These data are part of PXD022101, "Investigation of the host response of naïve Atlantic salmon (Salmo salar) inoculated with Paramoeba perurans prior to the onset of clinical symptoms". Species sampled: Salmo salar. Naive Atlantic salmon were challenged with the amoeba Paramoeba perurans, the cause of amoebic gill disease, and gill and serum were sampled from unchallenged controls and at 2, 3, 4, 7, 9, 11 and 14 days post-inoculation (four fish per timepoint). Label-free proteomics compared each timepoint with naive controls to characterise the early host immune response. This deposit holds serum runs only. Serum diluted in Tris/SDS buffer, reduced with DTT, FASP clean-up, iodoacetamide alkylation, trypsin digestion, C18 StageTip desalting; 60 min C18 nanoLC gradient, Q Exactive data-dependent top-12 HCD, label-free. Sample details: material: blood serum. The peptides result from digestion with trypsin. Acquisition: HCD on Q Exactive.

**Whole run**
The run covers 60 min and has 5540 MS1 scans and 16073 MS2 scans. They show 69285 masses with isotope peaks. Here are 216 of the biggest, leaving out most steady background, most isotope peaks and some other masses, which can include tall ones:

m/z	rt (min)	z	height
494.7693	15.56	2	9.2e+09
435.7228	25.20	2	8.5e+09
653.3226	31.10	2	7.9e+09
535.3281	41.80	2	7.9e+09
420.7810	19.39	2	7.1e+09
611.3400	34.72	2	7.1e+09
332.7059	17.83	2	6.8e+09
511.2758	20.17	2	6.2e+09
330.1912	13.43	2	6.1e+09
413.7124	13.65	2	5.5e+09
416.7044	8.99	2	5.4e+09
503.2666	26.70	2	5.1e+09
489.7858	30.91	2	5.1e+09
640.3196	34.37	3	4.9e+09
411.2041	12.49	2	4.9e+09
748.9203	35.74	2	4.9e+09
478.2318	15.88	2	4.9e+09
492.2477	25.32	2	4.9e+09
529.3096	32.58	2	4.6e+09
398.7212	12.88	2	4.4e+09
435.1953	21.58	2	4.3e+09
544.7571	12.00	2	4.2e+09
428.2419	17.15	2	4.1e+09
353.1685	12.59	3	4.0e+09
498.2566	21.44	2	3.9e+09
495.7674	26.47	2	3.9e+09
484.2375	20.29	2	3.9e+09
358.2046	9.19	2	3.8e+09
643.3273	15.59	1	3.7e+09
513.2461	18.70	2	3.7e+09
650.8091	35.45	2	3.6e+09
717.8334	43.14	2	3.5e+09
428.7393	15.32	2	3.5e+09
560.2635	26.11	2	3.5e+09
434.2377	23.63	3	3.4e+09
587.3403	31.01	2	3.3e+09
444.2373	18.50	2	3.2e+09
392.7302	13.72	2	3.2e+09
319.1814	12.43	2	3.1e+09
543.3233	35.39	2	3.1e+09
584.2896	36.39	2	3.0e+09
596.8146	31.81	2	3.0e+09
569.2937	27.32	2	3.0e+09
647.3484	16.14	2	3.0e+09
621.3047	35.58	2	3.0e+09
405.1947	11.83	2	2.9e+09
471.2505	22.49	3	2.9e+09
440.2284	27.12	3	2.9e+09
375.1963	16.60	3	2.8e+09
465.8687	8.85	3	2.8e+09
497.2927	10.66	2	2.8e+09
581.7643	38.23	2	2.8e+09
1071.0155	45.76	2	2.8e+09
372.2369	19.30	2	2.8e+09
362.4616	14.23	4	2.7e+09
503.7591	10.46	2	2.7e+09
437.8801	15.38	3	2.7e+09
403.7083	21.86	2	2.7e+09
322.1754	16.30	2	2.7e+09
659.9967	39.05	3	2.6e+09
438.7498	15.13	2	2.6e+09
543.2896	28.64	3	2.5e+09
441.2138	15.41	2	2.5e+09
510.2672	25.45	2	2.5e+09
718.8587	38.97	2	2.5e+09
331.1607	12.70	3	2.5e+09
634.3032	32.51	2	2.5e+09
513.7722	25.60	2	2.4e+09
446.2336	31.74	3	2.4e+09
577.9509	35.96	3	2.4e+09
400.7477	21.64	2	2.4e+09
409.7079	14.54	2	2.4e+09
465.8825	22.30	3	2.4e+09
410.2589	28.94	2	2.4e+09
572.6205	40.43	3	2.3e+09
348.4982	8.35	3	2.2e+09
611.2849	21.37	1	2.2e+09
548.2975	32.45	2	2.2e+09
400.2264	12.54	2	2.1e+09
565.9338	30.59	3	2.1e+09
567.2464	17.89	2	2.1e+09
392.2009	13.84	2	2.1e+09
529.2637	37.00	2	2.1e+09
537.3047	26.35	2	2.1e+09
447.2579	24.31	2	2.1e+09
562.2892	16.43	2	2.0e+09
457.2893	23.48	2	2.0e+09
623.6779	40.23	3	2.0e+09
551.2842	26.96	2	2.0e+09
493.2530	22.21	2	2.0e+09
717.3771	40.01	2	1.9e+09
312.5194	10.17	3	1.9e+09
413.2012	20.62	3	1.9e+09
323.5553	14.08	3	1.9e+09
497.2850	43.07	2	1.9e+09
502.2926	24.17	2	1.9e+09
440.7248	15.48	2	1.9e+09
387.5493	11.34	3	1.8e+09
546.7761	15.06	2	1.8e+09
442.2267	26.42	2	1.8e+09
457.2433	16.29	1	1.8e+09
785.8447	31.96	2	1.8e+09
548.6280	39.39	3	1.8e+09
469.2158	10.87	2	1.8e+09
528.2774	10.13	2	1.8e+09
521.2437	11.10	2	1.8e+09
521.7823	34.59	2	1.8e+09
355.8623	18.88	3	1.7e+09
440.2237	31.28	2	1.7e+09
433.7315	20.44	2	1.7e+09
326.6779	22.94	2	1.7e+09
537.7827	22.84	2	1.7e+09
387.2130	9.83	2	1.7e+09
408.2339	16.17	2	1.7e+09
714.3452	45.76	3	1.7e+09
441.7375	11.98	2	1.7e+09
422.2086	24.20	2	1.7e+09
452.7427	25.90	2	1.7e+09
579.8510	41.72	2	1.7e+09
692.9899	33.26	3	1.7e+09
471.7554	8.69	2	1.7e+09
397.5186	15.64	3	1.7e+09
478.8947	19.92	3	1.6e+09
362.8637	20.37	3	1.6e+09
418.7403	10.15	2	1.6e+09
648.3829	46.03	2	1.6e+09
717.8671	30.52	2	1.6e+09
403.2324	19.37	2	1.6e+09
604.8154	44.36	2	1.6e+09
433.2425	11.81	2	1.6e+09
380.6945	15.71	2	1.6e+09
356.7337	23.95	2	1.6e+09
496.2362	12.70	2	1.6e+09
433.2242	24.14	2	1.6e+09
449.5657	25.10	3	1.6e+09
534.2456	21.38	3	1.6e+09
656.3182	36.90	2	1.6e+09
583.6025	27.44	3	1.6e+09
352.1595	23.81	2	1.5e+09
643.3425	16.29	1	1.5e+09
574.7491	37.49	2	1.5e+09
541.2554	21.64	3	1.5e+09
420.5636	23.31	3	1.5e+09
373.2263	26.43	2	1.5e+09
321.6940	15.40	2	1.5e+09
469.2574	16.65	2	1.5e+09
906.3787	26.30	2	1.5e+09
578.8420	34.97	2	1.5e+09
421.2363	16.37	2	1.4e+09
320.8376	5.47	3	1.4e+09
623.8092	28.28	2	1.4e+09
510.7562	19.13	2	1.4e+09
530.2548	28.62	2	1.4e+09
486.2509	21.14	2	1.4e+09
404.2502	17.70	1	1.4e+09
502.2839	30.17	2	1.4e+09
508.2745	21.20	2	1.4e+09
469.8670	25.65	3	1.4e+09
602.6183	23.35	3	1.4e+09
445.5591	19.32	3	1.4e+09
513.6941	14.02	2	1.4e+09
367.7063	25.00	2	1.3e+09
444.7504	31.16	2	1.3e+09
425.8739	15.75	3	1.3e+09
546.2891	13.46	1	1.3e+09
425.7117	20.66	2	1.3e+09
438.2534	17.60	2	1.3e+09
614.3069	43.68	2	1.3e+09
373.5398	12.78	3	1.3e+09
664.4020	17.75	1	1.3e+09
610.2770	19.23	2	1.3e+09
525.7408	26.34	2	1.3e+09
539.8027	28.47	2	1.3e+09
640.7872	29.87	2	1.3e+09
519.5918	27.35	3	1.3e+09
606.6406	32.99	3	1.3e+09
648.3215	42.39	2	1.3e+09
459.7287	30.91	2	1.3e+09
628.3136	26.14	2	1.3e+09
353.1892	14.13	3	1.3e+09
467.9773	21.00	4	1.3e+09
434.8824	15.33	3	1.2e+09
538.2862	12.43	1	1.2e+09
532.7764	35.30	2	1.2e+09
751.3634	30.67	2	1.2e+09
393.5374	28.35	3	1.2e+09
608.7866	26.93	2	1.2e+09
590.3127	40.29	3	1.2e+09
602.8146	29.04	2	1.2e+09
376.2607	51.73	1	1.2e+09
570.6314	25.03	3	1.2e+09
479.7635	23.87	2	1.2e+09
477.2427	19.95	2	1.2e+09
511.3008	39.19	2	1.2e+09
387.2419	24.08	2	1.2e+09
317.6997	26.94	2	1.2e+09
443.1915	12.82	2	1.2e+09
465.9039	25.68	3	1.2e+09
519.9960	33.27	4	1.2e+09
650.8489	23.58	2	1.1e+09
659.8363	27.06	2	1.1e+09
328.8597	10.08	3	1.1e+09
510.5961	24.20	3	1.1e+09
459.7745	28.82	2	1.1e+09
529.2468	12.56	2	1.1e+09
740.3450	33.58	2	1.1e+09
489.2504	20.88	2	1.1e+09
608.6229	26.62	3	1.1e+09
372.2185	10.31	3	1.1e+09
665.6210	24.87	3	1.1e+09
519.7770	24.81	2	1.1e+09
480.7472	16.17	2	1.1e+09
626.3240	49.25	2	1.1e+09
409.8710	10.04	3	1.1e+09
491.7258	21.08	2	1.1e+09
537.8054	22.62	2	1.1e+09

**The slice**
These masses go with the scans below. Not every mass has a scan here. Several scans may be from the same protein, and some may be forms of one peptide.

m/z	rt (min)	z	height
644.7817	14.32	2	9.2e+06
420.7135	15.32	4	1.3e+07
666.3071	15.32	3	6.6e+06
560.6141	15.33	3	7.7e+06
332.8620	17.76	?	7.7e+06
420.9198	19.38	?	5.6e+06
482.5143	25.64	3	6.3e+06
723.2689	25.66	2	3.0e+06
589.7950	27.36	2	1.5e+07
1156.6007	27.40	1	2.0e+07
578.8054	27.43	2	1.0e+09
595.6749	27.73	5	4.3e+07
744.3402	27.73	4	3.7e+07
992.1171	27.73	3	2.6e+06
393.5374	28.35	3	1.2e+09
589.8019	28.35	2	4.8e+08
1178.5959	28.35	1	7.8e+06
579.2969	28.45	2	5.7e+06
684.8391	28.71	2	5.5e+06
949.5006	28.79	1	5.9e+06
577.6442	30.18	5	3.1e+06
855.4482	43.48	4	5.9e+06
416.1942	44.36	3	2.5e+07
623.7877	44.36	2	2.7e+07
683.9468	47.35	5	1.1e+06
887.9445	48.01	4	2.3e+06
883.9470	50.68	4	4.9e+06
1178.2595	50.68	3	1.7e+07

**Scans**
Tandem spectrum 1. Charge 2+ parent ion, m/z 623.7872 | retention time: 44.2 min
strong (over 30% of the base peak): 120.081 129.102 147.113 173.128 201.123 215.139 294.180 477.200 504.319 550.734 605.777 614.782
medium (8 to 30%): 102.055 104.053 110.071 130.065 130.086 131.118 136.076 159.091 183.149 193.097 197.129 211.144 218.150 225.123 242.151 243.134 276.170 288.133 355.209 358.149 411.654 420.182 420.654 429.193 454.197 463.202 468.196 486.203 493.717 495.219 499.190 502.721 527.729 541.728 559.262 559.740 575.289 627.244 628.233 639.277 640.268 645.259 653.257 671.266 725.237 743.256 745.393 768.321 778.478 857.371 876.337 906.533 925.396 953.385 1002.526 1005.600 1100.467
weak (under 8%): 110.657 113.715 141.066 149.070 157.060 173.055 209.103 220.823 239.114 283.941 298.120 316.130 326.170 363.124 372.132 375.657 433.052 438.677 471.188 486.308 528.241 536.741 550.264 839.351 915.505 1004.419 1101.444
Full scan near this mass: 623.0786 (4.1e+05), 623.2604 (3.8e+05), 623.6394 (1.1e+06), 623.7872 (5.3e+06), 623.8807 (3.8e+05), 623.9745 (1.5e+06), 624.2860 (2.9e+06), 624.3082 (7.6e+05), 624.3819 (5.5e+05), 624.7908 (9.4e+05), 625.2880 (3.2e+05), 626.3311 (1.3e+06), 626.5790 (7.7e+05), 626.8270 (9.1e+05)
Explained peaks: y1 +K at 147.113; y2 +F at 294.180; y4 +PL at 504.319; y7 +AE[+37.9469]D at 857.371; y7^2 at 429.193; y8^2 +F at 502.721; y9^2 +L at 559.262; b2 +EL at 243.134; b5 +FAE[+37.9469] at 628.233; b6 +D at 743.256; b8 +PL at 953.385; b9 +F at 1100.467; y1-H2O at 129.102; y1-NH3 at 130.086; y2-H2O at 276.170; y4-H2O at 486.308; y6-H2O at 768.321; y7-H2O at 839.351; y7-H2O^2 at 420.182; y8-H2O^2 at 493.717; y9-H2O^2 at 550.264; b2-H2O at 225.123; b6-H2O at 725.237; a1 at 102.055; a2 at 215.139; a8 at 925.396; precursor-H2O^2 at 614.782; internal DPL at 326.170; internal LFAE[+37.9469] at 499.190; Imm-F at 120.081
Proposed sequence: ELFAEDPLFK and a calcium ion in place of two protons (+37.947 Da), position not fixed by the fragments [90%]
Source protein: Fetuin B (fetub, A0A1S3KK24)

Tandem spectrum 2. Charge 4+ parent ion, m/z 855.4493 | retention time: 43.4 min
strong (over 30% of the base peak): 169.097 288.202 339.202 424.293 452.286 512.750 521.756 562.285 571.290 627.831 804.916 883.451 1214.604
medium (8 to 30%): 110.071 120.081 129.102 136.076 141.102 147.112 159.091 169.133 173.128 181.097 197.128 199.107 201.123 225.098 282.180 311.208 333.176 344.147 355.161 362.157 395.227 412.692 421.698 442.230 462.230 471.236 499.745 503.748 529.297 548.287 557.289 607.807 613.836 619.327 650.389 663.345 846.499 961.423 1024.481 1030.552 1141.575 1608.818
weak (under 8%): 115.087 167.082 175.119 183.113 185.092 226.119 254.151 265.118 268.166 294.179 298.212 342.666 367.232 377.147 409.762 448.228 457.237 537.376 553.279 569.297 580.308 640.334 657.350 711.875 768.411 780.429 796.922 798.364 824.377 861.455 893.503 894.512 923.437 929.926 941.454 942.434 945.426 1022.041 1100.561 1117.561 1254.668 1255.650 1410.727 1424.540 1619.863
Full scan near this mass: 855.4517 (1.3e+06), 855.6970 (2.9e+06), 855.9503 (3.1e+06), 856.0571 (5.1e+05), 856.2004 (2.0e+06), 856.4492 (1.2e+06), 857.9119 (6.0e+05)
Explained peaks: nothing assigned
Proposed sequence: unidentified

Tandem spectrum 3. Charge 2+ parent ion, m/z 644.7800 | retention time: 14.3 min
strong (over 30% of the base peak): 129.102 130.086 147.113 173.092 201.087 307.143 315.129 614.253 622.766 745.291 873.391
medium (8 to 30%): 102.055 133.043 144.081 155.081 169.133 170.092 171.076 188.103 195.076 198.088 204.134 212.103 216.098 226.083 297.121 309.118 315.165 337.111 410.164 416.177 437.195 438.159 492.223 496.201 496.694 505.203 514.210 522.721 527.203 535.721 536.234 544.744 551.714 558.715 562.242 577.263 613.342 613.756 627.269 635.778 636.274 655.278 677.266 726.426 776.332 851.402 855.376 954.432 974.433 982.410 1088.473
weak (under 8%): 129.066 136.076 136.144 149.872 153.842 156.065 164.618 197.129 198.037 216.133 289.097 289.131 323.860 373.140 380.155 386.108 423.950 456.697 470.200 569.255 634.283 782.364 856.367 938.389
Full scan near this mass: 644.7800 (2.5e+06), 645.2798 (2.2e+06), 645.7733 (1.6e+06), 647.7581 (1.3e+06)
Explained peaks: nothing assigned
Proposed sequence: unidentified

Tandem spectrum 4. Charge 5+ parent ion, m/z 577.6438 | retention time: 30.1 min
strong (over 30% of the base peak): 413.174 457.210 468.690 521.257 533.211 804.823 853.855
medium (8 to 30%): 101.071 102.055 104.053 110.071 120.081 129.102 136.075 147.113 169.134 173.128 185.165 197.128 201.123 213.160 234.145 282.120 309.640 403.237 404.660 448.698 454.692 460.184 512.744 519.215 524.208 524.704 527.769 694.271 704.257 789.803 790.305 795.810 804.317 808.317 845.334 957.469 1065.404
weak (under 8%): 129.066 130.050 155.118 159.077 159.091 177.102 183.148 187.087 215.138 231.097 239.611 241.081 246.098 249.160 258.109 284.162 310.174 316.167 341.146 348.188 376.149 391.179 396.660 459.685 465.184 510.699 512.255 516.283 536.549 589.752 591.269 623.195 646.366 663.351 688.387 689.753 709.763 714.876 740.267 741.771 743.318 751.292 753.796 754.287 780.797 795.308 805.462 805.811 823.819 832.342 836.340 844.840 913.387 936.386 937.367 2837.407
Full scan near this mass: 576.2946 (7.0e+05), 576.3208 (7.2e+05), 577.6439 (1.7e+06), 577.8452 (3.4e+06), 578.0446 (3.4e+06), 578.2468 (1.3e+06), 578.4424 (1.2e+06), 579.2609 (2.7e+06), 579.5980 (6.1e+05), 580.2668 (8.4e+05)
Explained peaks: y1 +K at 147.113; y2 +S at 234.145; y3 +N at 348.188; y5 +NE at 591.269; y11^2 at 704.257; y12^2 +V at 753.796; y13^2 +T at 804.317; y14^2 +V at 853.855; b3 +GSH at 282.120; b7 at 694.271; b8 +G at 751.292; b8^2 at 376.149; b9 +G at 808.317; b9^2 at 404.660; b10 +Q at 936.386; b10^2 at 468.690; b11 +E at 1065.404; b11^2 at 533.211; b12^2 +I at 589.752; y1-H2O at 129.102; y13-H2O^2 at 795.308; y13-NH3^2 at 795.810; y14-H2O^2 at 844.840; y14-NH3^2 at 845.334; b9-H2O at 790.305; b10-H2O^2 at 459.685; b10-NH3^2 at 460.184; b11-H2O^2 at 524.208; b11-NH3^2 at 524.704; Imm-Q at 101.071; Imm-E at 102.055; Imm-M at 104.053; Imm-H at 110.071; Imm-F at 120.081; y13^2 iso1 at 804.823
Proposed sequence: GSHSHGMGGQEIVTVNC[+57.0215]EVFENENSK + a calcium ion in place of two protons (+37.947 Da) (site open) [90%]
Source protein: Fetuin B (fetub, A0A1S3KK24)

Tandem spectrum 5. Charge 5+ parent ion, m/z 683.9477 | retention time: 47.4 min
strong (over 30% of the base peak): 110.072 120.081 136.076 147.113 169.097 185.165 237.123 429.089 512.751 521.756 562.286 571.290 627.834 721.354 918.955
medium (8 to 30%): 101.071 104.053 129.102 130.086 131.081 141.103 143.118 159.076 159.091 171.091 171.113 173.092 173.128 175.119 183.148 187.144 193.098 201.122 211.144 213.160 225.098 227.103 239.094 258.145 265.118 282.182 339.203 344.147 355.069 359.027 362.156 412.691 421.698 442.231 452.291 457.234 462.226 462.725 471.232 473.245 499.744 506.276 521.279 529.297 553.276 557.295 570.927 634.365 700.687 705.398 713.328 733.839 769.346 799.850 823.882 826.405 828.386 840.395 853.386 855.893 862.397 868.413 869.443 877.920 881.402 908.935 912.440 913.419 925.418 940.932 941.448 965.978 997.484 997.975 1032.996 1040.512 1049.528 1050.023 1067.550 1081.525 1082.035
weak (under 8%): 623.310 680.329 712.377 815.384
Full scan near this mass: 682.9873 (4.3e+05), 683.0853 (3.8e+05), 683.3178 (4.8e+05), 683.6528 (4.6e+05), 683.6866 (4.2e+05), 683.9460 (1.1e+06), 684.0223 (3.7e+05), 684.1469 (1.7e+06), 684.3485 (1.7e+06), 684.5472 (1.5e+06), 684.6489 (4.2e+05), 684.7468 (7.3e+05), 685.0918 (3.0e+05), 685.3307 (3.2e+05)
Explained peaks: y1 +K at 147.113; y5 at 529.297; y15^2 at 855.893; y16^2 +L at 912.440; y18^2 +LG at 997.484; y19^2 +A at 1032.996; y20^2 +P at 1081.525; b2 +SH at 225.098; b3 +H at 362.156; b8^2 at 421.698; b9 +V at 941.448; b9^2 at 471.232; b10^2 +T at 521.756; b11^2 +V at 571.290; b12^2 +L at 627.834; y1-H2O at 129.102; y1-NH3 at 130.086; y2-H2O at 258.145; y20-CH4SO^2 at 1049.528; b3-H2O at 344.147; b8-H2O^2 at 412.691; b9-H2O^2 at 462.226; b10-H2O^2 at 512.751; b11-H2O^2 at 562.286; internal LPA at 282.182; internal PALG at 339.203; Imm-Q at 101.071; Imm-M at 104.053; Imm-H at 110.072; Imm-F at 120.081; y20-CH4SO^2 iso1 at 1050.023; y20^2 iso1 at 1082.035
Proposed sequence: SHHPPQGTVTVLPALGLPM[+15.9949]TLPSFPEQPVGEK with a potassium ion in place of a proton (+37.956 Da) (unlocalised) [35%]
Source protein: Fetuin B (fetub, A0A1S3KK24), if the peptide is right

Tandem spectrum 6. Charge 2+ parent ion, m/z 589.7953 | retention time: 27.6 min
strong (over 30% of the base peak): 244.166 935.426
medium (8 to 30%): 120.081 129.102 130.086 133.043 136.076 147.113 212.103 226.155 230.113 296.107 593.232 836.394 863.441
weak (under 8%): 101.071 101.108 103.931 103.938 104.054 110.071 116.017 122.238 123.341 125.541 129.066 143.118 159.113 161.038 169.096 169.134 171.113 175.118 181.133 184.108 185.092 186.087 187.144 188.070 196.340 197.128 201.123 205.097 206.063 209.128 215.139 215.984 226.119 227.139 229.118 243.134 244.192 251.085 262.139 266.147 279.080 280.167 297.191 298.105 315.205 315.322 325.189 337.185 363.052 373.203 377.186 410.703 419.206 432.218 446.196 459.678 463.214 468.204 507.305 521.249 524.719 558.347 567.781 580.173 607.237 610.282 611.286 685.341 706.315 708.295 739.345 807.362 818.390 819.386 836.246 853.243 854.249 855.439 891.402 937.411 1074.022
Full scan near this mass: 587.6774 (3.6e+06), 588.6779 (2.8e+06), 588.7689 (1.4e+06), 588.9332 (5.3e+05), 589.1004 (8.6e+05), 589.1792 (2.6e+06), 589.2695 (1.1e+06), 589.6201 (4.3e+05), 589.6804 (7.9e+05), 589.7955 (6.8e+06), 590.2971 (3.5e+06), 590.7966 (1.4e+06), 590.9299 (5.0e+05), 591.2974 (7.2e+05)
Explained peaks: y1 +K at 147.113; y2 +P at 244.166; y6 at 739.345; y7 +P at 836.394; b2 +GA at 129.066; b3 +T at 230.113; b9 at 935.426; y1-H2O at 129.102; y1-NH3 at 130.086; y2-H2O at 226.155; y2-NH3 at 227.139; y7-H2O at 818.390; b3-H2O at 212.103; b4-H2O at 325.189; a2 at 101.071; internal TL-CO at 187.144; internal TL-H2O at 197.128; internal TL at 215.139; internal PMVQD[+21.9819] at 593.232; Imm-K at 101.108; Imm-M at 104.054
Proposed sequence: GATLPMVQDPK with a sodium ion in place of a proton (+21.982 Da) (unlocalised) [90%]
Source protein: Fetuin B (fetub, A0A1S3KK24)

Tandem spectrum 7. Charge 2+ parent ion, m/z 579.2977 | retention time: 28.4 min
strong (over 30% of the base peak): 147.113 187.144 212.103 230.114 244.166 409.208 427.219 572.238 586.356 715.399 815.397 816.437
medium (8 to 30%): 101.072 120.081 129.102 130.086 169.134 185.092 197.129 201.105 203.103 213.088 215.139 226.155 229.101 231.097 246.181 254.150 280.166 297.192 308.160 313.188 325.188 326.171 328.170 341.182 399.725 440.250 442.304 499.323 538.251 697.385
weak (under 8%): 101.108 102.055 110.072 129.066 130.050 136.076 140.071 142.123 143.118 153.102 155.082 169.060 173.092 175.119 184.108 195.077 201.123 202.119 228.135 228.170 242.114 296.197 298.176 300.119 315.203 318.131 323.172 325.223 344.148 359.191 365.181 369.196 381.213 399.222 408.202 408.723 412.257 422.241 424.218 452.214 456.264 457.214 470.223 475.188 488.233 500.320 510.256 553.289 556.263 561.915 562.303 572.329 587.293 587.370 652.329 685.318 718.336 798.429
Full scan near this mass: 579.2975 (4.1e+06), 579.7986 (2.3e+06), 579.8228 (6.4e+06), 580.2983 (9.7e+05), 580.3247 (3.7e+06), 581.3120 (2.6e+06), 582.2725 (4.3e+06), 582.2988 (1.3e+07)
Against scan 6, the neutral mass is about 21.00 Da lighter. Recurring here: scan 6's b2, b3, y1 and y2. Moved by the same mass: scan 6's y7 to 815.397.
Explained peaks: y1 +K at 147.113; y2 +P at 244.166; y3 +D at 359.191; y4 +Q[+0.9840] at 488.233; y7 +PMV at 815.397; y7^2 at 408.202; b2 +GA at 129.066; b3 +T at 230.114; b5 +LP at 440.250; y1-H2O at 129.102; y1-NH3 at 130.086; y2-H2O at 226.155; y3-H2O at 341.182; y4-H2O at 470.223; b3-H2O at 212.103; b4-H2O at 325.188; b5-H2O at 422.241; a2 at 101.072; a3 at 202.119; a5 at 412.257; internal PMV at 328.170; internal VQ[+0.9840]D at 344.148; internal PMVQ[+0.9840] at 457.214; internal MVQ[+0.9840]D at 475.188; internal PMVQ[+0.9840]D at 572.238; Imm-K at 101.108
Proposed sequence: GATLPMVQ[+0.9840]DPK [99%]
Source protein: Fetuin B (fetub, A0A1S3KK24)

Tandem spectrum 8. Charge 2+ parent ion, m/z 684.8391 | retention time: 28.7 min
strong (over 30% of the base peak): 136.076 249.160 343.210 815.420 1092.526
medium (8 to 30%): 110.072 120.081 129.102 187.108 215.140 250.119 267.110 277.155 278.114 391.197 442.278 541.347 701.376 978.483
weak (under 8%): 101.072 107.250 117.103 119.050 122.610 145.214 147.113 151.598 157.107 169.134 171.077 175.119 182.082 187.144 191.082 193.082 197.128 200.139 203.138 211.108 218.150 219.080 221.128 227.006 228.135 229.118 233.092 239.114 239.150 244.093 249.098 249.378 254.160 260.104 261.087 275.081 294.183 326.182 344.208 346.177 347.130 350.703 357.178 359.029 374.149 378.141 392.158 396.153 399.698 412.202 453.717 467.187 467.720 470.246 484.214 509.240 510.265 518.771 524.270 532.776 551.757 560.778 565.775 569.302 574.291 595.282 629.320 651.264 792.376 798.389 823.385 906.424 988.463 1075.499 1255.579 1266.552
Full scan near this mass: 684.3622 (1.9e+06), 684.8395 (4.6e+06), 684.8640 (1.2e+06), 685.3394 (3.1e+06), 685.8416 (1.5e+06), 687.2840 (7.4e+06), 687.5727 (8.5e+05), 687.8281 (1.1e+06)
Explained peaks: y2 +PA at 187.108; y3 +R at 343.210; y4 +V at 442.278; y5 +V at 541.347; y6 +C[+57.0215] at 701.376; y7 +N at 815.420; y8 +Y at 978.483; y9 +N at 1092.526; y10 +Y at 1255.579; b2 +LY at 277.155; b3 +N at 391.197; y3-NH3 at 326.182; y7-NH3 at 798.389; y7-NH3^2 at 399.698; y9-NH3 at 1075.499; a2 at 249.160; internal YN-CO at 250.119; internal RP at 254.160; internal NC[+57.0215] at 275.081; internal YN at 278.114; internal NC[+57.0215]V at 374.149; internal NYN at 392.158; Imm-Y at 136.076
Proposed sequence: LYNYNC[+57.0215]VVRPA [99%]
Source protein: Fetuin B (fetub, A0A1S3KK24)

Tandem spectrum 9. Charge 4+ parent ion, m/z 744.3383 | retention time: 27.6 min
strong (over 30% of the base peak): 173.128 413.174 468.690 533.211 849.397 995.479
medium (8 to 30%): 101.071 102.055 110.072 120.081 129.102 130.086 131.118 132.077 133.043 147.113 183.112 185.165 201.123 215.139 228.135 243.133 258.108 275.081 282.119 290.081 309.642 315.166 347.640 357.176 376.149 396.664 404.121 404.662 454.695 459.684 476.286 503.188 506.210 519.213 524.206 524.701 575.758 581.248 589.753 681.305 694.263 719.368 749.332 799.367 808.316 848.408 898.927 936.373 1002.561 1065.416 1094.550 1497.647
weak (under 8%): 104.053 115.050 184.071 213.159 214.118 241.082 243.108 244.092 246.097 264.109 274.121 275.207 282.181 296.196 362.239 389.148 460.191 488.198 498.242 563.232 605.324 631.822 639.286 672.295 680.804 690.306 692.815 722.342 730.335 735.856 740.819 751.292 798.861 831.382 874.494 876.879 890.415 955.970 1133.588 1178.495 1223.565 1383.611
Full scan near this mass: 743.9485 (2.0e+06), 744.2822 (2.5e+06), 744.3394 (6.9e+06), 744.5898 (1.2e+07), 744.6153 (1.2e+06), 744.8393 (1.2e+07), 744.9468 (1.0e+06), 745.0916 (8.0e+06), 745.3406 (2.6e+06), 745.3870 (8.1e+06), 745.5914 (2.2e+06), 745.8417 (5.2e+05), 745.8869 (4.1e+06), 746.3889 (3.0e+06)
Compared with scan 4, this peptide measures about 90.14 Da heavier. Shared peaks include that scan's b9, b9^2, b10, b10^2, b11, b11^2, b12^2 and y1. Moved by the same mass, divided by the ion's charge: that scan's y11^2 to 749.332 (y12^2 here), y12^2 to 798.861 (y13^2 here), y13^2 to 849.397 (y14^2 here), y14^2 to 898.927 (y15^2 here).
Explained peaks: y1 +K at 147.113; y2 +K at 275.207; y3 +S at 362.239; y4 +N at 476.286; y5 +E at 605.324; y6 +N at 719.368; y7 +E at 848.408; y8 +F at 995.479; y8^2 at 498.242; y9 +V at 1094.550; y11 +C[+57.0215]E at 1383.611; y12 +N at 1497.647; y12^2 at 749.332; y13^2 +V at 798.861; y14^2 +T at 849.397; y15^2 +V at 898.927; b3 +GSH at 282.119; b5 +SH at 506.210; b6 +G at 563.232; b7^2 +M at 347.640; b8 +G at 751.292; b8^2 at 376.149; b9 +G at 808.316; b9^2 at 404.662; b10 +Q at 936.373; b10^2 at 468.690; b11 +E at 1065.416; b11^2 at 533.211; b12 +I at 1178.495; b12^2 at 589.753; b13^2 +V at 639.286; y1-H2O at 129.102; y1-NH3 at 130.086; y7-NH3 at 831.382; y12-NH3^2 at 740.819; y15-NH3^2 at 890.415; b3-H2O at 264.109; b5-H2O at 488.198; b10-H2O^2 at 459.684; b11-H2O^2 at 524.206; b11-NH3^2 at 524.701; b14-H2O^2 at 680.804; b15-H2O^2 at 730.335; internal GG at 115.050; internal VT-CO at 173.128; internal VT-H2O at 183.112; internal IV-CO at 185.165; internal VT at 201.123; internal IV at 213.159; internal VN at 214.118; internal EI-CO at 215.139; internal GGQ at 243.108; internal EI at 243.133; internal EN at 244.092; internal QE at 258.108; internal NC[+57.0215] at 275.081; internal C[+57.0215]E at 290.081; internal TVN at 315.166; internal C[+57.0215]EV at 389.148; internal NC[+57.0215]E at 404.121; internal VNC[+57.0215]E at 503.188; Imm-Q at 101.071; Imm-E at 102.055; Imm-M at 104.053; Imm-H at 110.072; Imm-F at 120.081; Imm-C(cam) at 133.043; b14-H2O^2 iso1 at 681.305; y13^2 iso1 at 799.367
Proposed sequence: GSHSHGMGGQEIVTVNC[+57.0215]EVFENENSKK [99%]
Source protein: Fetuin B (fetub, A0A1S3KK24)

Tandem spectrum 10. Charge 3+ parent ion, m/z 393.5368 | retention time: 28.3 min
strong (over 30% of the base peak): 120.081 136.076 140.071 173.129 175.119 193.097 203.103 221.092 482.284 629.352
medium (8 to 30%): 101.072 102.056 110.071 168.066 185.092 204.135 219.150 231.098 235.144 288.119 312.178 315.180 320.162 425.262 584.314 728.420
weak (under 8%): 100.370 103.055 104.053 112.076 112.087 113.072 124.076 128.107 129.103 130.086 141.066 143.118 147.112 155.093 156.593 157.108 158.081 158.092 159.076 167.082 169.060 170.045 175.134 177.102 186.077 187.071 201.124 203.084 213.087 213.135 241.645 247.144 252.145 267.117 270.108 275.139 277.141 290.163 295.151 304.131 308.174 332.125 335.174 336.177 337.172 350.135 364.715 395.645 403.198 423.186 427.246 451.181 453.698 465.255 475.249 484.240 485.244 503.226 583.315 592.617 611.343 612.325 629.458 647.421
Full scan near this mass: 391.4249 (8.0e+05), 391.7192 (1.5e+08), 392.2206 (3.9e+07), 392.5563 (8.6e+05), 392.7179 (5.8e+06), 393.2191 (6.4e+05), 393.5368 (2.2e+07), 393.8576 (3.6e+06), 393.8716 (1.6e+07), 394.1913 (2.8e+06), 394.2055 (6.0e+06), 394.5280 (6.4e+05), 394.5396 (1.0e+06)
Explained peaks: y1 +R at 175.119; y2 +H at 312.178; y2^2 at 156.593; y3 +L at 425.262; y3^2 at 213.135; y4 +G at 482.284; y4^2 at 241.645; y5 +F at 629.352; y5^2 at 315.180; y6 +V at 728.420; y6^2 at 364.715; b2 +TE at 231.098; b3 +G at 288.119; b4 +Y at 451.181; y1-H2O at 157.108; y1-NH3 at 158.092; y2-NH3 at 295.151; y4-NH3 at 465.255; y5-NH3 at 612.325; b2-H2O at 213.087; b3-H2O at 270.108; a2 at 203.103; a4 at 423.186; internal EG-CO at 159.076; internal EG-H2O at 169.060; internal EG at 187.071; internal GY-CO at 193.097; internal VF-CO at 219.150; internal GY at 221.092; internal VF at 247.144; internal GLH at 308.174; internal GYV at 320.162; internal EGY-H2O at 332.125; internal EGY at 350.135; Imm-E at 102.056; Imm-H at 110.071; Imm-R-NH3 at 112.087; Imm-F at 120.081; Imm-Y at 136.076
Proposed sequence: TEGYVFGLHR [99%]
Source protein: Fetuin B (fetub, A0A1S3KK24)

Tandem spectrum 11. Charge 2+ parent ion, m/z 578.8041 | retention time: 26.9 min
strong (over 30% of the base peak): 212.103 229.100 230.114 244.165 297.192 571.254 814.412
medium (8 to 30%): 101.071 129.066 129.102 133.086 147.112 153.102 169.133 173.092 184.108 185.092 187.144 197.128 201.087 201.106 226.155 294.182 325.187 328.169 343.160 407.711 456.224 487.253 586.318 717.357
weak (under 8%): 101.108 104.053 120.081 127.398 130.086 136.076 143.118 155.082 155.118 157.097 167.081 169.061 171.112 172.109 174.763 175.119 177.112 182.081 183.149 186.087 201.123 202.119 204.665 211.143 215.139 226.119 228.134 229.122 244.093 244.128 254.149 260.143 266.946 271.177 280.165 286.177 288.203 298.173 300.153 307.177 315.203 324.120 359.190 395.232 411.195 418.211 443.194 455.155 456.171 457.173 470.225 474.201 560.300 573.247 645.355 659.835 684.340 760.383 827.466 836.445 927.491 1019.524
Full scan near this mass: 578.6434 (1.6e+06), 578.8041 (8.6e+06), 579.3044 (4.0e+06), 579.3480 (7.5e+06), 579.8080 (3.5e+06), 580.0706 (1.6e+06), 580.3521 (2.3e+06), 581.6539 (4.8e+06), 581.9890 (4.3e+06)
Against scan 7, this peptide measures about 0.99 Da lighter. Shared peaks include that scan's b2, b3, y1, y2 and y3. Moved by the same mass, divided by the ion's charge: that scan's y4 to 487.253, y7 to 814.412, y7^2 to 407.711.
Explained peaks: y1 +K at 147.112; y2 +P at 244.165; y3 +D at 359.190; y4 +Q at 487.253; y5 +V at 586.318; y6 +M at 717.357; y7 +P at 814.412; y7^2 at 407.711; y8 +L at 927.491; b2 +GA at 129.066; b3 +T at 230.114; y1-H2O at 129.102; y1-NH3 at 130.086; y2-H2O at 226.155; y4-NH3 at 470.225; b3-H2O at 212.103; b4-H2O at 325.187; a2 at 101.071; a3 at 202.119; internal AT-H2O at 155.082; internal AT at 173.092; internal LP-CO at 183.149; internal TL-CO at 187.144; internal TL-H2O at 197.128; internal PM-CO at 201.106; internal LP at 211.143; internal TL at 215.139; internal VQ at 228.134; internal PM at 229.100; internal QD at 244.093; internal ATL at 286.177; internal PMV at 328.169; internal VQD at 343.160; internal PMVQ at 456.224; internal MVQD at 474.201; internal PMVQD at 571.254; Imm-K at 101.108; Imm-M at 104.053
Proposed sequence: GATLPMVQDPK [99%]
Source protein: Fetuin B (fetub, A0A1S3KK24)

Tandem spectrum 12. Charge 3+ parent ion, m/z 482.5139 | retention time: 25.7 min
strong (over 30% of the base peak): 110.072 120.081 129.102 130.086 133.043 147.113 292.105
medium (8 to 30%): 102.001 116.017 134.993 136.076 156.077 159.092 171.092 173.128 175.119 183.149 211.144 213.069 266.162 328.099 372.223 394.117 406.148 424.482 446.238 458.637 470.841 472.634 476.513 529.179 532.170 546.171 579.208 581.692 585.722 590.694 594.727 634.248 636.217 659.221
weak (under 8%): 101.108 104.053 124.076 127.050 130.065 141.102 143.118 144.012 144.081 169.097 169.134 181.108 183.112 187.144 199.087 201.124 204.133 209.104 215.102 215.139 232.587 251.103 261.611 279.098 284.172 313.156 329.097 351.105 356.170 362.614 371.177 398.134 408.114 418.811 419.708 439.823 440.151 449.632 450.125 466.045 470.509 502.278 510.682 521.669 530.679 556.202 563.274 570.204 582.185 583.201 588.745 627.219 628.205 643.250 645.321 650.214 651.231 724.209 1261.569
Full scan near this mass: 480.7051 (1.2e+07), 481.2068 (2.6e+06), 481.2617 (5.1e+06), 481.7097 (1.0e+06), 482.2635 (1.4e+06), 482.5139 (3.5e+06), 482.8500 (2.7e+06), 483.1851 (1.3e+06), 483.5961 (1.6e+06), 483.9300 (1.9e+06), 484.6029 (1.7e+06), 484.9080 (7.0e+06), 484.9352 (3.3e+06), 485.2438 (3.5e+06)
Explained peaks: y1 +K at 147.113; y2 +H at 284.172; y4 +FA at 502.278; y9^2 at 594.727; y10^2 +P at 643.250; b3 +C[+57.0215]PL at 371.177; b10^2 at 650.214; y1-H2O at 129.102; y1-NH3 at 130.086; y2-H2O at 266.162; y8-H2O^2 at 529.179; y9-H2O^2 at 585.722; y10-H2O^2 at 634.248; a1 at 133.043; precursor-H2O^3 at 476.513; internal FAH at 356.170; Imm-K at 101.108; Imm-M at 104.053; Imm-H at 110.072; Imm-F at 120.081
Proposed sequence: C[+57.0215]PLMDC[+57.0215]EFAHK and a calcium ion in place of two protons (+37.947 Da), position not fixed by the fragments [90%]
Source protein: Fetuin B (fetub, A0A1S3KK24)

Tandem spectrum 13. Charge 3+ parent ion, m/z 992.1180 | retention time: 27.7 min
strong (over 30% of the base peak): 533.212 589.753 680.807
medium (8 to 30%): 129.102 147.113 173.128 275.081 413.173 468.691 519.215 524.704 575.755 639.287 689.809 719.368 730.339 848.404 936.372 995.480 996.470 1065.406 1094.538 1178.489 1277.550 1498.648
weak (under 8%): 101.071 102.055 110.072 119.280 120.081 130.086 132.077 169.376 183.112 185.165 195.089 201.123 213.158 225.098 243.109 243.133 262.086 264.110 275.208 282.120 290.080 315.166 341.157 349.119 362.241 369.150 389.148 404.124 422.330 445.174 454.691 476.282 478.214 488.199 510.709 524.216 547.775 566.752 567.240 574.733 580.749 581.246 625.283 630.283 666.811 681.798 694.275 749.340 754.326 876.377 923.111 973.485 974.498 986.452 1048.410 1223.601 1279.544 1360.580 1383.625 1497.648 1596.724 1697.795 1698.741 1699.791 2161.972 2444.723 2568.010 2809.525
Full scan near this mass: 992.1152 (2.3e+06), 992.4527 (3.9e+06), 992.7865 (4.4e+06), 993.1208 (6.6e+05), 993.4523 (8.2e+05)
The same neutral mass as scan 9, at another charge and at about the same time. Shared peaks include that scan's y4, y6, y7, y8, y9, y11, y12 and y12^2.
Explained peaks: y1 +K at 147.113; y2 +K at 275.208; y3 +S at 362.241; y4 +N at 476.282; y6 +NE at 719.368; y7 +E at 848.404; y8 +F at 995.480; y9 +V at 1094.538; y9^2 at 547.775; y10 +E at 1223.601; y11 +C[+57.0215] at 1383.625; y12 +N at 1497.648; y12^2 at 749.340; y13 +V at 1596.724; y14 +T at 1697.795; b3 +GSH at 282.120; b4 +S at 369.150; b7 +HGM at 694.275; b10 +GGQ at 936.372; b10^2 at 468.691; b11 +E at 1065.406; b11^2 at 533.212; b12 +I at 1178.489; b12^2 at 589.753; b13 +V at 1277.550; b13^2 at 639.287; b14^2 +T at 689.809; b17^2 +VNC[+57.0215] at 876.377; y1-H2O at 129.102; y1-NH3 at 130.086; b3-H2O at 264.110; b5-H2O at 488.199; b11-NH3 at 1048.410; b11-H2O^2 at 524.216; b11-NH3^2 at 524.704; b12-H2O^2 at 580.749; b12-NH3^2 at 581.246; b13-H2O^2 at 630.283; b14-H2O at 1360.580; b14-H2O^2 at 680.807; b15-H2O^2 at 730.339; a4 at 341.157; precursor-NH3^3 at 986.452; internal VT-CO at 173.128; internal VT-H2O at 183.112; internal IV-CO at 185.165; internal HG at 195.089; internal VT at 201.123; internal IV at 213.158; internal SH at 225.098; internal GGQ at 243.109; internal EI at 243.133; internal C[+57.0215]E-CO at 262.086; internal NC[+57.0215] at 275.081; internal C[+57.0215]E at 290.080; internal TVN at 315.166; internal C[+57.0215]EV at 389.148; internal NC[+57.0215]E at 404.124; Imm-Q at 101.071; Imm-E at 102.055; Imm-H at 110.072; Imm-F at 120.081; y12 iso1 at 1498.648
Proposed sequence: GSHSHGMGGQEIVTVNC[+57.0215]EVFENENSKK [99%]
Source protein: Fetuin B (fetub, A0A1S3KK24)

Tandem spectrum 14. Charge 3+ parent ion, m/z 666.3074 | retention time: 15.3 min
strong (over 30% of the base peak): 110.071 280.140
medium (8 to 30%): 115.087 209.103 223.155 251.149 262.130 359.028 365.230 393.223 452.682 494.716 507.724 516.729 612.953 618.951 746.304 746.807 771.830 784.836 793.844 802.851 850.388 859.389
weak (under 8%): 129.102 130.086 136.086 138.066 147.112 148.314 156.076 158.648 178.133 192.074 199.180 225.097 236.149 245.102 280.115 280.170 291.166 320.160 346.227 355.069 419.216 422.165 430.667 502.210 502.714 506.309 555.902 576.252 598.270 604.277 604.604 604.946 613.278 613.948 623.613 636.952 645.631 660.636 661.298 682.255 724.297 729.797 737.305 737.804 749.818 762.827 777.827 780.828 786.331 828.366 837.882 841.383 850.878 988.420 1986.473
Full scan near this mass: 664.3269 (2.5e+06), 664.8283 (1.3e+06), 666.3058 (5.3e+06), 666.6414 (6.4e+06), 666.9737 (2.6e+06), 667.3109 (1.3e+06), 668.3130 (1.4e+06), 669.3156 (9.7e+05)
Explained peaks: y1 +K at 147.112; y3 +SG at 291.166; y14^2 at 746.304; y15^2 +L at 802.851; y16^2 +L at 859.389; y17^3 +H at 618.951; b3 +AAH at 280.140; b4 +L at 393.223; b5 +L at 506.309; b10^2 at 502.210; y1-H2O at 129.102; y1-NH3 at 130.086; y14-H2O^2 at 737.305; y15-H2O^2 at 793.844; y16-H2O^2 at 850.388; y16-NH3^2 at 850.878; b3-H2O at 262.130; b14-H2O^2 at 724.297; a2 at 115.087; a4 at 365.230; precursor-NH3^3 at 660.636; internal AH at 209.103; internal HL-CO at 223.155; internal HS at 225.097; internal HL at 251.149; Imm-H at 110.071; b10^2 iso1 at 502.714; y14-H2O^2 iso1 at 737.804; y14^2 iso1 at 746.807
Proposed sequence: AAHLLGGETDHSHTLQSGK, carrying a calcium ion in place of two protons (+37.947 Da) at an undetermined site [40%]
Source protein: Fetuin B (fetub, A0A1S3KK24), if the peptide is right

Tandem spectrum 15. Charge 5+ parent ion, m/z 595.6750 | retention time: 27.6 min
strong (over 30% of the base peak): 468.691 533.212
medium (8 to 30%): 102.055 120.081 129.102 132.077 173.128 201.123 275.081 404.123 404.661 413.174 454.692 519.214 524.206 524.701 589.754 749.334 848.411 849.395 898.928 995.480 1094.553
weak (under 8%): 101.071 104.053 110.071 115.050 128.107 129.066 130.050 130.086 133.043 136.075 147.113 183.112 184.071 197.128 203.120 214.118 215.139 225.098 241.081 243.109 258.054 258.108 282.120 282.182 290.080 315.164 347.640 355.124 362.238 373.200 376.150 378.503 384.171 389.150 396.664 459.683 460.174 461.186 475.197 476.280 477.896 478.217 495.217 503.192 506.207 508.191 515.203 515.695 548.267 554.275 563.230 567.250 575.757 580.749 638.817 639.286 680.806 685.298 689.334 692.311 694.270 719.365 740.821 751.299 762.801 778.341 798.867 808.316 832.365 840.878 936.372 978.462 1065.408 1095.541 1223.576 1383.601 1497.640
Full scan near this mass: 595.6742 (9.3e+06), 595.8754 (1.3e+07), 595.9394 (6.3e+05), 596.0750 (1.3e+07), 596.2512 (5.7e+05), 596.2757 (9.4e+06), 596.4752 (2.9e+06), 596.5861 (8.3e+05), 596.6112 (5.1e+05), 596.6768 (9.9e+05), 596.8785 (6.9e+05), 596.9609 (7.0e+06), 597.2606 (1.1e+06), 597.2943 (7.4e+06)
Same neutral mass as scan 13, at another charge and at about the same time. Recurring here: that scan's y6, y7, y8, y9, y10, y11, y12 and y12^2.
Explained peaks: y1 +K at 147.113; y3 +SK at 362.238; y4 +N at 476.280; y6 +NE at 719.365; y7 +E at 848.411; y8 +F at 995.480; y9 +V at 1094.553; y10 +E at 1223.576; y11 +C[+57.0215] at 1383.601; y11^2 at 692.311; y12 +N at 1497.640; y12^2 at 749.334; y13^2 +V at 798.867; y14^2 +T at 849.395; y15^2 +V at 898.928; b3 +GSH at 282.120; b5 +SH at 506.207; b6 +G at 563.230; b7 +M at 694.270; b7^2 at 347.640; b8 +G at 751.299; b8^2 at 376.150; b9 +G at 808.316; b9^2 at 404.661; b10 +Q at 936.372; b10^2 at 468.691; b11 +E at 1065.408; b11^2 at 533.212; b12^2 +I at 589.754; b13^2 +V at 639.286; y1-H2O at 129.102; y1-NH3 at 130.086; y8-NH3 at 978.462; y12-NH3^2 at 740.821; y14-NH3^2 at 840.878; b10-H2O^2 at 459.683; b10-NH3^2 at 460.174; b11-H2O^2 at 524.206; b11-NH3^2 at 524.701; b12-H2O^2 at 580.749; b14-H2O^2 at 680.806; a5 at 478.217; internal GG at 115.050; internal VT-CO at 173.128; internal VT-H2O at 183.112; internal VT at 201.123; internal VN at 214.118; internal SH at 225.098; internal GGQ at 243.109; internal QE at 258.108; internal NC[+57.0215] at 275.081; internal C[+57.0215]E at 290.080; internal TVN at 315.164; internal C[+57.0215]EV at 389.150; internal NC[+57.0215]E at 404.123; internal TVNC[+57.0215] at 475.197; internal VNC[+57.0215]E at 503.192; Imm-Q at 101.071; Imm-E at 102.055; Imm-M at 104.053; Imm-H at 110.071; Imm-F at 120.081; Imm-C(cam) at 133.043
Proposed sequence: GSHSHGMGGQEIVTVNC[+57.0215]EVFENENSKK [99%]
Source protein: Fetuin B (fetub, A0A1S3KK24)

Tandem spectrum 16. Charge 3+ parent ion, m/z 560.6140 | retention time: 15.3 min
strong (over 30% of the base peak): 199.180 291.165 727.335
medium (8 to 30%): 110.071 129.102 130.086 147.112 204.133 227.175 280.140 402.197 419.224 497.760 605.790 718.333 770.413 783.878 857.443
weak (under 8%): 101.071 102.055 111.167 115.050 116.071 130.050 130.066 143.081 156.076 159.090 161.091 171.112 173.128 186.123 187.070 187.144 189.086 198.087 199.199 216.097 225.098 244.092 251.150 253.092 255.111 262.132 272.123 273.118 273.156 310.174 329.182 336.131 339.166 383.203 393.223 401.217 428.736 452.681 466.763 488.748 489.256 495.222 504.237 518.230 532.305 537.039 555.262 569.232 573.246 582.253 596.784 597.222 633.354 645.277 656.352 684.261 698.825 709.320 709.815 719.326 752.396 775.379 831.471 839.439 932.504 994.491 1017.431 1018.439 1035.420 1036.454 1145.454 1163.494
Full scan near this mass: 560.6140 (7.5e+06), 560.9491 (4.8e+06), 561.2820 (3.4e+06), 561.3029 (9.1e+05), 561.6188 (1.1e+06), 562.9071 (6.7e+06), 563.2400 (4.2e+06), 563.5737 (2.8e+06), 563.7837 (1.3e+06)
Explained peaks: y1 +K at 147.112; y2 +G at 204.133; y3 +S at 291.165; y4 +Q at 419.224; y5 +L at 532.305; y6 +T at 633.354; y7 +H at 770.413; y8 +S at 857.443; y9^2 +H at 497.760; y10^2 +D at 555.262; y11^2 +T at 605.790; y13^2 +GE at 698.825; y14^2 +G at 727.335; y15^2 +L at 783.878; b2 +LL at 227.175; y1-H2O at 129.102; y1-NH3 at 130.086; y2-H2O at 186.123; y3-H2O at 273.156; y4-H2O at 401.217; y4-NH3 at 402.197; y7-H2O at 752.396; y8-H2O at 839.439; y9-H2O^2 at 488.748; y11-H2O^2 at 596.784; y14-H2O^2 at 718.333; a2 at 199.180; internal GG at 115.050; internal LG at 171.112; internal GE at 187.070; internal QS-H2O at 198.087; internal QS at 216.097; internal HS at 225.098; internal GGE at 244.092; internal DH at 253.092; internal QSG at 273.118; internal LQS at 329.182; Imm-Q at 101.071; Imm-E at 102.055; Imm-H at 110.071
Proposed sequence: LLGGETDHSHTLQSGK [99%]
Source protein: Fetuin B (fetub, A0A1S3KK24)

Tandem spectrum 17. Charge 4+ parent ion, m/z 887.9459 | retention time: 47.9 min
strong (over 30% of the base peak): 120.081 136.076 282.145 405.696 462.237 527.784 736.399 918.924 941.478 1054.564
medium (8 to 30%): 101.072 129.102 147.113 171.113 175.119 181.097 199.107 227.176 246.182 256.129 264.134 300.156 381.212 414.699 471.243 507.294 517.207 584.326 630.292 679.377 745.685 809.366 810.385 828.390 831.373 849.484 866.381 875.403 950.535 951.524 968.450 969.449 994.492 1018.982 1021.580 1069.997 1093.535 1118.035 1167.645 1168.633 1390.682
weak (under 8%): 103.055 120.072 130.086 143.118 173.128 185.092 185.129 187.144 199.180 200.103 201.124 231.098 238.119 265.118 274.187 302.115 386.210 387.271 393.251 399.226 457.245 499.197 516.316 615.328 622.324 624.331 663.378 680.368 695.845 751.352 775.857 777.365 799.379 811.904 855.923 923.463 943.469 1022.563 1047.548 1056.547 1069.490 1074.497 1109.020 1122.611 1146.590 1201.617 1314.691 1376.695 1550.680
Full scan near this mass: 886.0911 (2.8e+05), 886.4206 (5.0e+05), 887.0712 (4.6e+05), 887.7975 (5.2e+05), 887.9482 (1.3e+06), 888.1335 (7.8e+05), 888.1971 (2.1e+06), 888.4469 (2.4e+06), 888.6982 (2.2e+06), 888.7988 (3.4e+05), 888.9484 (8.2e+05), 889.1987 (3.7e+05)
Explained peaks: y1 +K at 147.113; y2 +V at 246.182; y3 +F at 393.251; y4 +N at 507.294; y5 +D at 622.324; y6 +E at 751.352; y7 +D at 866.381; y8 +K at 994.492; y9 +V at 1093.535; y12 +PAE at 1390.682; y12^2 at 695.845; y13^2 +C[+57.0215] at 775.857; y15^2 +AQ at 875.403; y16^2 +S at 918.924; y17^2 +V at 968.450; y18^2 +T at 1018.982; y19^2 +T at 1069.490; y20^2 +P at 1118.035; y20^3 at 745.685; b6 at 630.292; b8 +PT at 828.390; b9 +I at 941.478; b10 +L at 1054.564; b11 +L at 1167.645; b12 +F at 1314.691; y1-H2O at 129.102; y1-NH3 at 130.086; y14-NH3^2 at 831.373; y20-H2O^2 at 1109.020; b8-H2O at 810.385; b9-H2O at 923.463; internal PT-CO at 171.113; internal TV-CO at 173.128; internal PT-H2O at 181.097; internal PT at 199.107; internal IL-CO at 199.180; internal AQ at 200.103; internal TV at 201.124; internal IL at 227.176; internal PTT-H2O at 282.145; internal PTT at 300.156; internal PGM[+15.9949] at 302.115; internal PTTV at 399.226; internal PGM[+15.9949]SQ at 517.207; Imm-Q at 101.072; Imm-F at 120.081; y19^2 iso1 at 1069.997
Proposed sequence: IPGM[+15.9949]SQPTILLFPTTVSAQC[+57.0215]PAEVKDEDNFVK [95%]
Source protein: Fetuin B (fetub, A0A1S3KK24)
Looks chimeric with: LAVELHPTGEVTEYTATIGYEIVR/3 at m/z 887.80, with y1 at 175.119; b2 at 185.129; y2 at 274.187; y3 at 387.271; y4 at 516.316; b6 at 663.378; y5 at 679.377; y6 at 736.399; y7 at 849.484; y8 at 950.535; b10 at 1047.548; y10 at 1122.611; b13 at 1376.695

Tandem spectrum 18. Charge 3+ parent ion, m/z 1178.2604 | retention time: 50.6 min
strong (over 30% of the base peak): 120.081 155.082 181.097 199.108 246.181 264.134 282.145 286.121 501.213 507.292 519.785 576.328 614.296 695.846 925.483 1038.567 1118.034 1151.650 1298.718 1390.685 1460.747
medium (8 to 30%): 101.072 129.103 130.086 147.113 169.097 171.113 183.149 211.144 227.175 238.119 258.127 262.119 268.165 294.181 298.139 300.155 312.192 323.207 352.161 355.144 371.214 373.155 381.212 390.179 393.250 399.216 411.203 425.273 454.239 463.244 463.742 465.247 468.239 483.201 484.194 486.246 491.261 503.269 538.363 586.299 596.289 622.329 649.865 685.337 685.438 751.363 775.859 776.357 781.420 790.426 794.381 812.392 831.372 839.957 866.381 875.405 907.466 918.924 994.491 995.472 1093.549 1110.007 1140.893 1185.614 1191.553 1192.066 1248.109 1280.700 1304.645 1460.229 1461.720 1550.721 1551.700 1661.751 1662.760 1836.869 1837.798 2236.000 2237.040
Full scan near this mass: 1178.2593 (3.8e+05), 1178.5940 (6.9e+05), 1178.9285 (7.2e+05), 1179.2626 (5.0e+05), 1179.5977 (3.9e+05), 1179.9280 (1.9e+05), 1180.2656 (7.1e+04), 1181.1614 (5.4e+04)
Relative to scan 17, the neutral mass is about 16.00 Da lighter. Shared peaks include that scan's y8, y9, y12, y12^2, y13^2, y15^2, y16^2 and y20^2. Shifted by that mass: that scan's b6 to 614.296, b8 to 812.392, b9 to 925.483, b10 to 1038.567, b11 to 1151.650.
Explained peaks: y1 +K at 147.113; y2 +V at 246.181; y3 +F at 393.250; y4 +N at 507.292; y6 +ED at 751.363; y7 +D at 866.381; y8 +K at 994.491; y9 +V at 1093.549; y12 +PAE at 1390.685; y12^2 at 695.846; y13 +C[+57.0215] at 1550.721; y13^2 at 775.859; y15^2 +AQ at 875.405; y16^2 +S at 918.924; y20^2 at 1118.034; y22^2 +LF at 1248.109; y23^2 +L at 1304.645; b2 +IP at 211.144; b3 +G at 268.165; b6 +MSQ at 614.296; b8 +PT at 812.392; b9 +I at 925.483; b10 +L at 1038.567; b11 +L at 1151.650; b12 +F at 1298.718; y1-H2O at 129.103; y1-NH3 at 130.086; y14-NH3 at 1661.751; y14-NH3^2 at 831.372; b6-H2O at 596.289; b8-H2O at 794.381; b9-H2O at 907.466; b12-H2O at 1280.700; a2 at 183.149; a6 at 586.299; internal PG at 155.082; internal PA at 169.097; internal PT-CO at 171.113; internal PT-H2O at 181.097; internal PT at 199.108; internal IL at 227.175; internal NF at 262.119; internal PTT-H2O at 282.145; internal PGM at 286.121; internal PTI-H2O at 294.181; internal PAE at 298.139; internal PTT at 300.155; internal PTI at 312.192; internal PGMS at 373.155; internal PTIL at 425.273; internal PGMSQ at 501.213; internal PTILL at 538.363; Imm-Q at 101.072; Imm-F at 120.081; y13^2 iso1 at 776.357; y14-NH3 iso1 at 1662.760
Proposed sequence: IPGMSQPTILLFPTTVSAQC[+57.0215]PAEVKDEDNFVK [85%] or PIGMSQPTILLFPTTVSAQC[+57.0215]PAEVKDEDNFVK [10%]
These differ by one swap of neighbours.
Source protein: Fetuin B (fetub, A0A1S3KK24)

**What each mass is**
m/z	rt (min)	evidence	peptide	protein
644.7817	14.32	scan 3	unassigned	-
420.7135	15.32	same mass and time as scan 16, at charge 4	LLGGETDHSHTLQSGK	fetub
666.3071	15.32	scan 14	AAHLLGGETDHSHTLQSGK + a calcium ion in place of two protons (+37.947 Da) (site open) (only a guess)	fetub, if the peptide is right
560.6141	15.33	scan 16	LLGGETDHSHTLQSGK	fetub
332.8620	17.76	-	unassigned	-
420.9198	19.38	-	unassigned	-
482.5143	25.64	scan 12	C[+57.0215]PLMDC[+57.0215]EFAHK, carrying a calcium ion in place of two protons (+37.947 Da) at an undetermined site	fetub
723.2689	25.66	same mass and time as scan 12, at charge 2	C[+57.0215]PLMDC[+57.0215]EFAHK and a calcium ion in place of two protons (+37.947 Da), position not fixed by the fragments	fetub
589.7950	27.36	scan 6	GATLPMVQDPK and a sodium ion in place of a proton (+21.982 Da), position not fixed by the fragments	fetub
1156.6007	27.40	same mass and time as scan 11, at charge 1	GATLPMVQDPK	fetub
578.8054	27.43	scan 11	GATLPMVQDPK	fetub
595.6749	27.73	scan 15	GSHSHGMGGQEIVTVNC[+57.0215]EVFENENSKK	fetub
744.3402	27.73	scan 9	GSHSHGMGGQEIVTVNC[+57.0215]EVFENENSKK	fetub
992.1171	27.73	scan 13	GSHSHGMGGQEIVTVNC[+57.0215]EVFENENSKK	fetub
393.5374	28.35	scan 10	TEGYVFGLHR	fetub
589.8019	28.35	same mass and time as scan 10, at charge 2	TEGYVFGLHR	fetub
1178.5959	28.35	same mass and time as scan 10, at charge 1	TEGYVFGLHR	fetub
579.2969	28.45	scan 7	GATLPMVQ[+0.9840]DPK	fetub
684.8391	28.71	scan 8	LYNYNC[+57.0215]VVRPA	fetub
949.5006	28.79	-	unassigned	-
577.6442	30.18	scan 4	GSHSHGMGGQEIVTVNC[+57.0215]EVFENENSK with a calcium ion in place of two protons (+37.947 Da); the site is not settled	fetub
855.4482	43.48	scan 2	unassigned	-
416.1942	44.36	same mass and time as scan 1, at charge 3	ELFAEDPLFK and a calcium ion in place of two protons (+37.947 Da), position not fixed by the fragments	fetub
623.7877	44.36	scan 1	ELFAEDPLFK + a calcium ion in place of two protons (+37.947 Da) (site open)	fetub
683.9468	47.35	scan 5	SHHPPQGTVTVLPALGLPM[+15.9949]TLPSFPEQPVGEK with a potassium ion in place of a proton (+37.956 Da); the site is not settled (only a guess)	fetub, if the peptide is right
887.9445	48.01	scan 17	IPGM[+15.9949]SQPTILLFPTTVSAQC[+57.0215]PAEVKDEDNFVK	fetub
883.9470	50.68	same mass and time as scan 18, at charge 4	IPGMSQPTILLFPTTVSAQC[+57.0215]PAEVKDEDNFVK	fetub
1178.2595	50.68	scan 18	IPGMSQPTILLFPTTVSAQC[+57.0215]PAEVKDEDNFVK	fetub

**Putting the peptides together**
- Scans 1, 4, 6, 7, 8, 9, 10, 11, 12, 13, 15, 16, 17 and 18: 9 peptides of Fetuin B (fetub, A0A1S3KK24). These scans cover residues 50-59, 126-136, 221-231, 236-262, 268-283 and 460-512 of its 515 residues. Scans 5 and 14 may belong here too.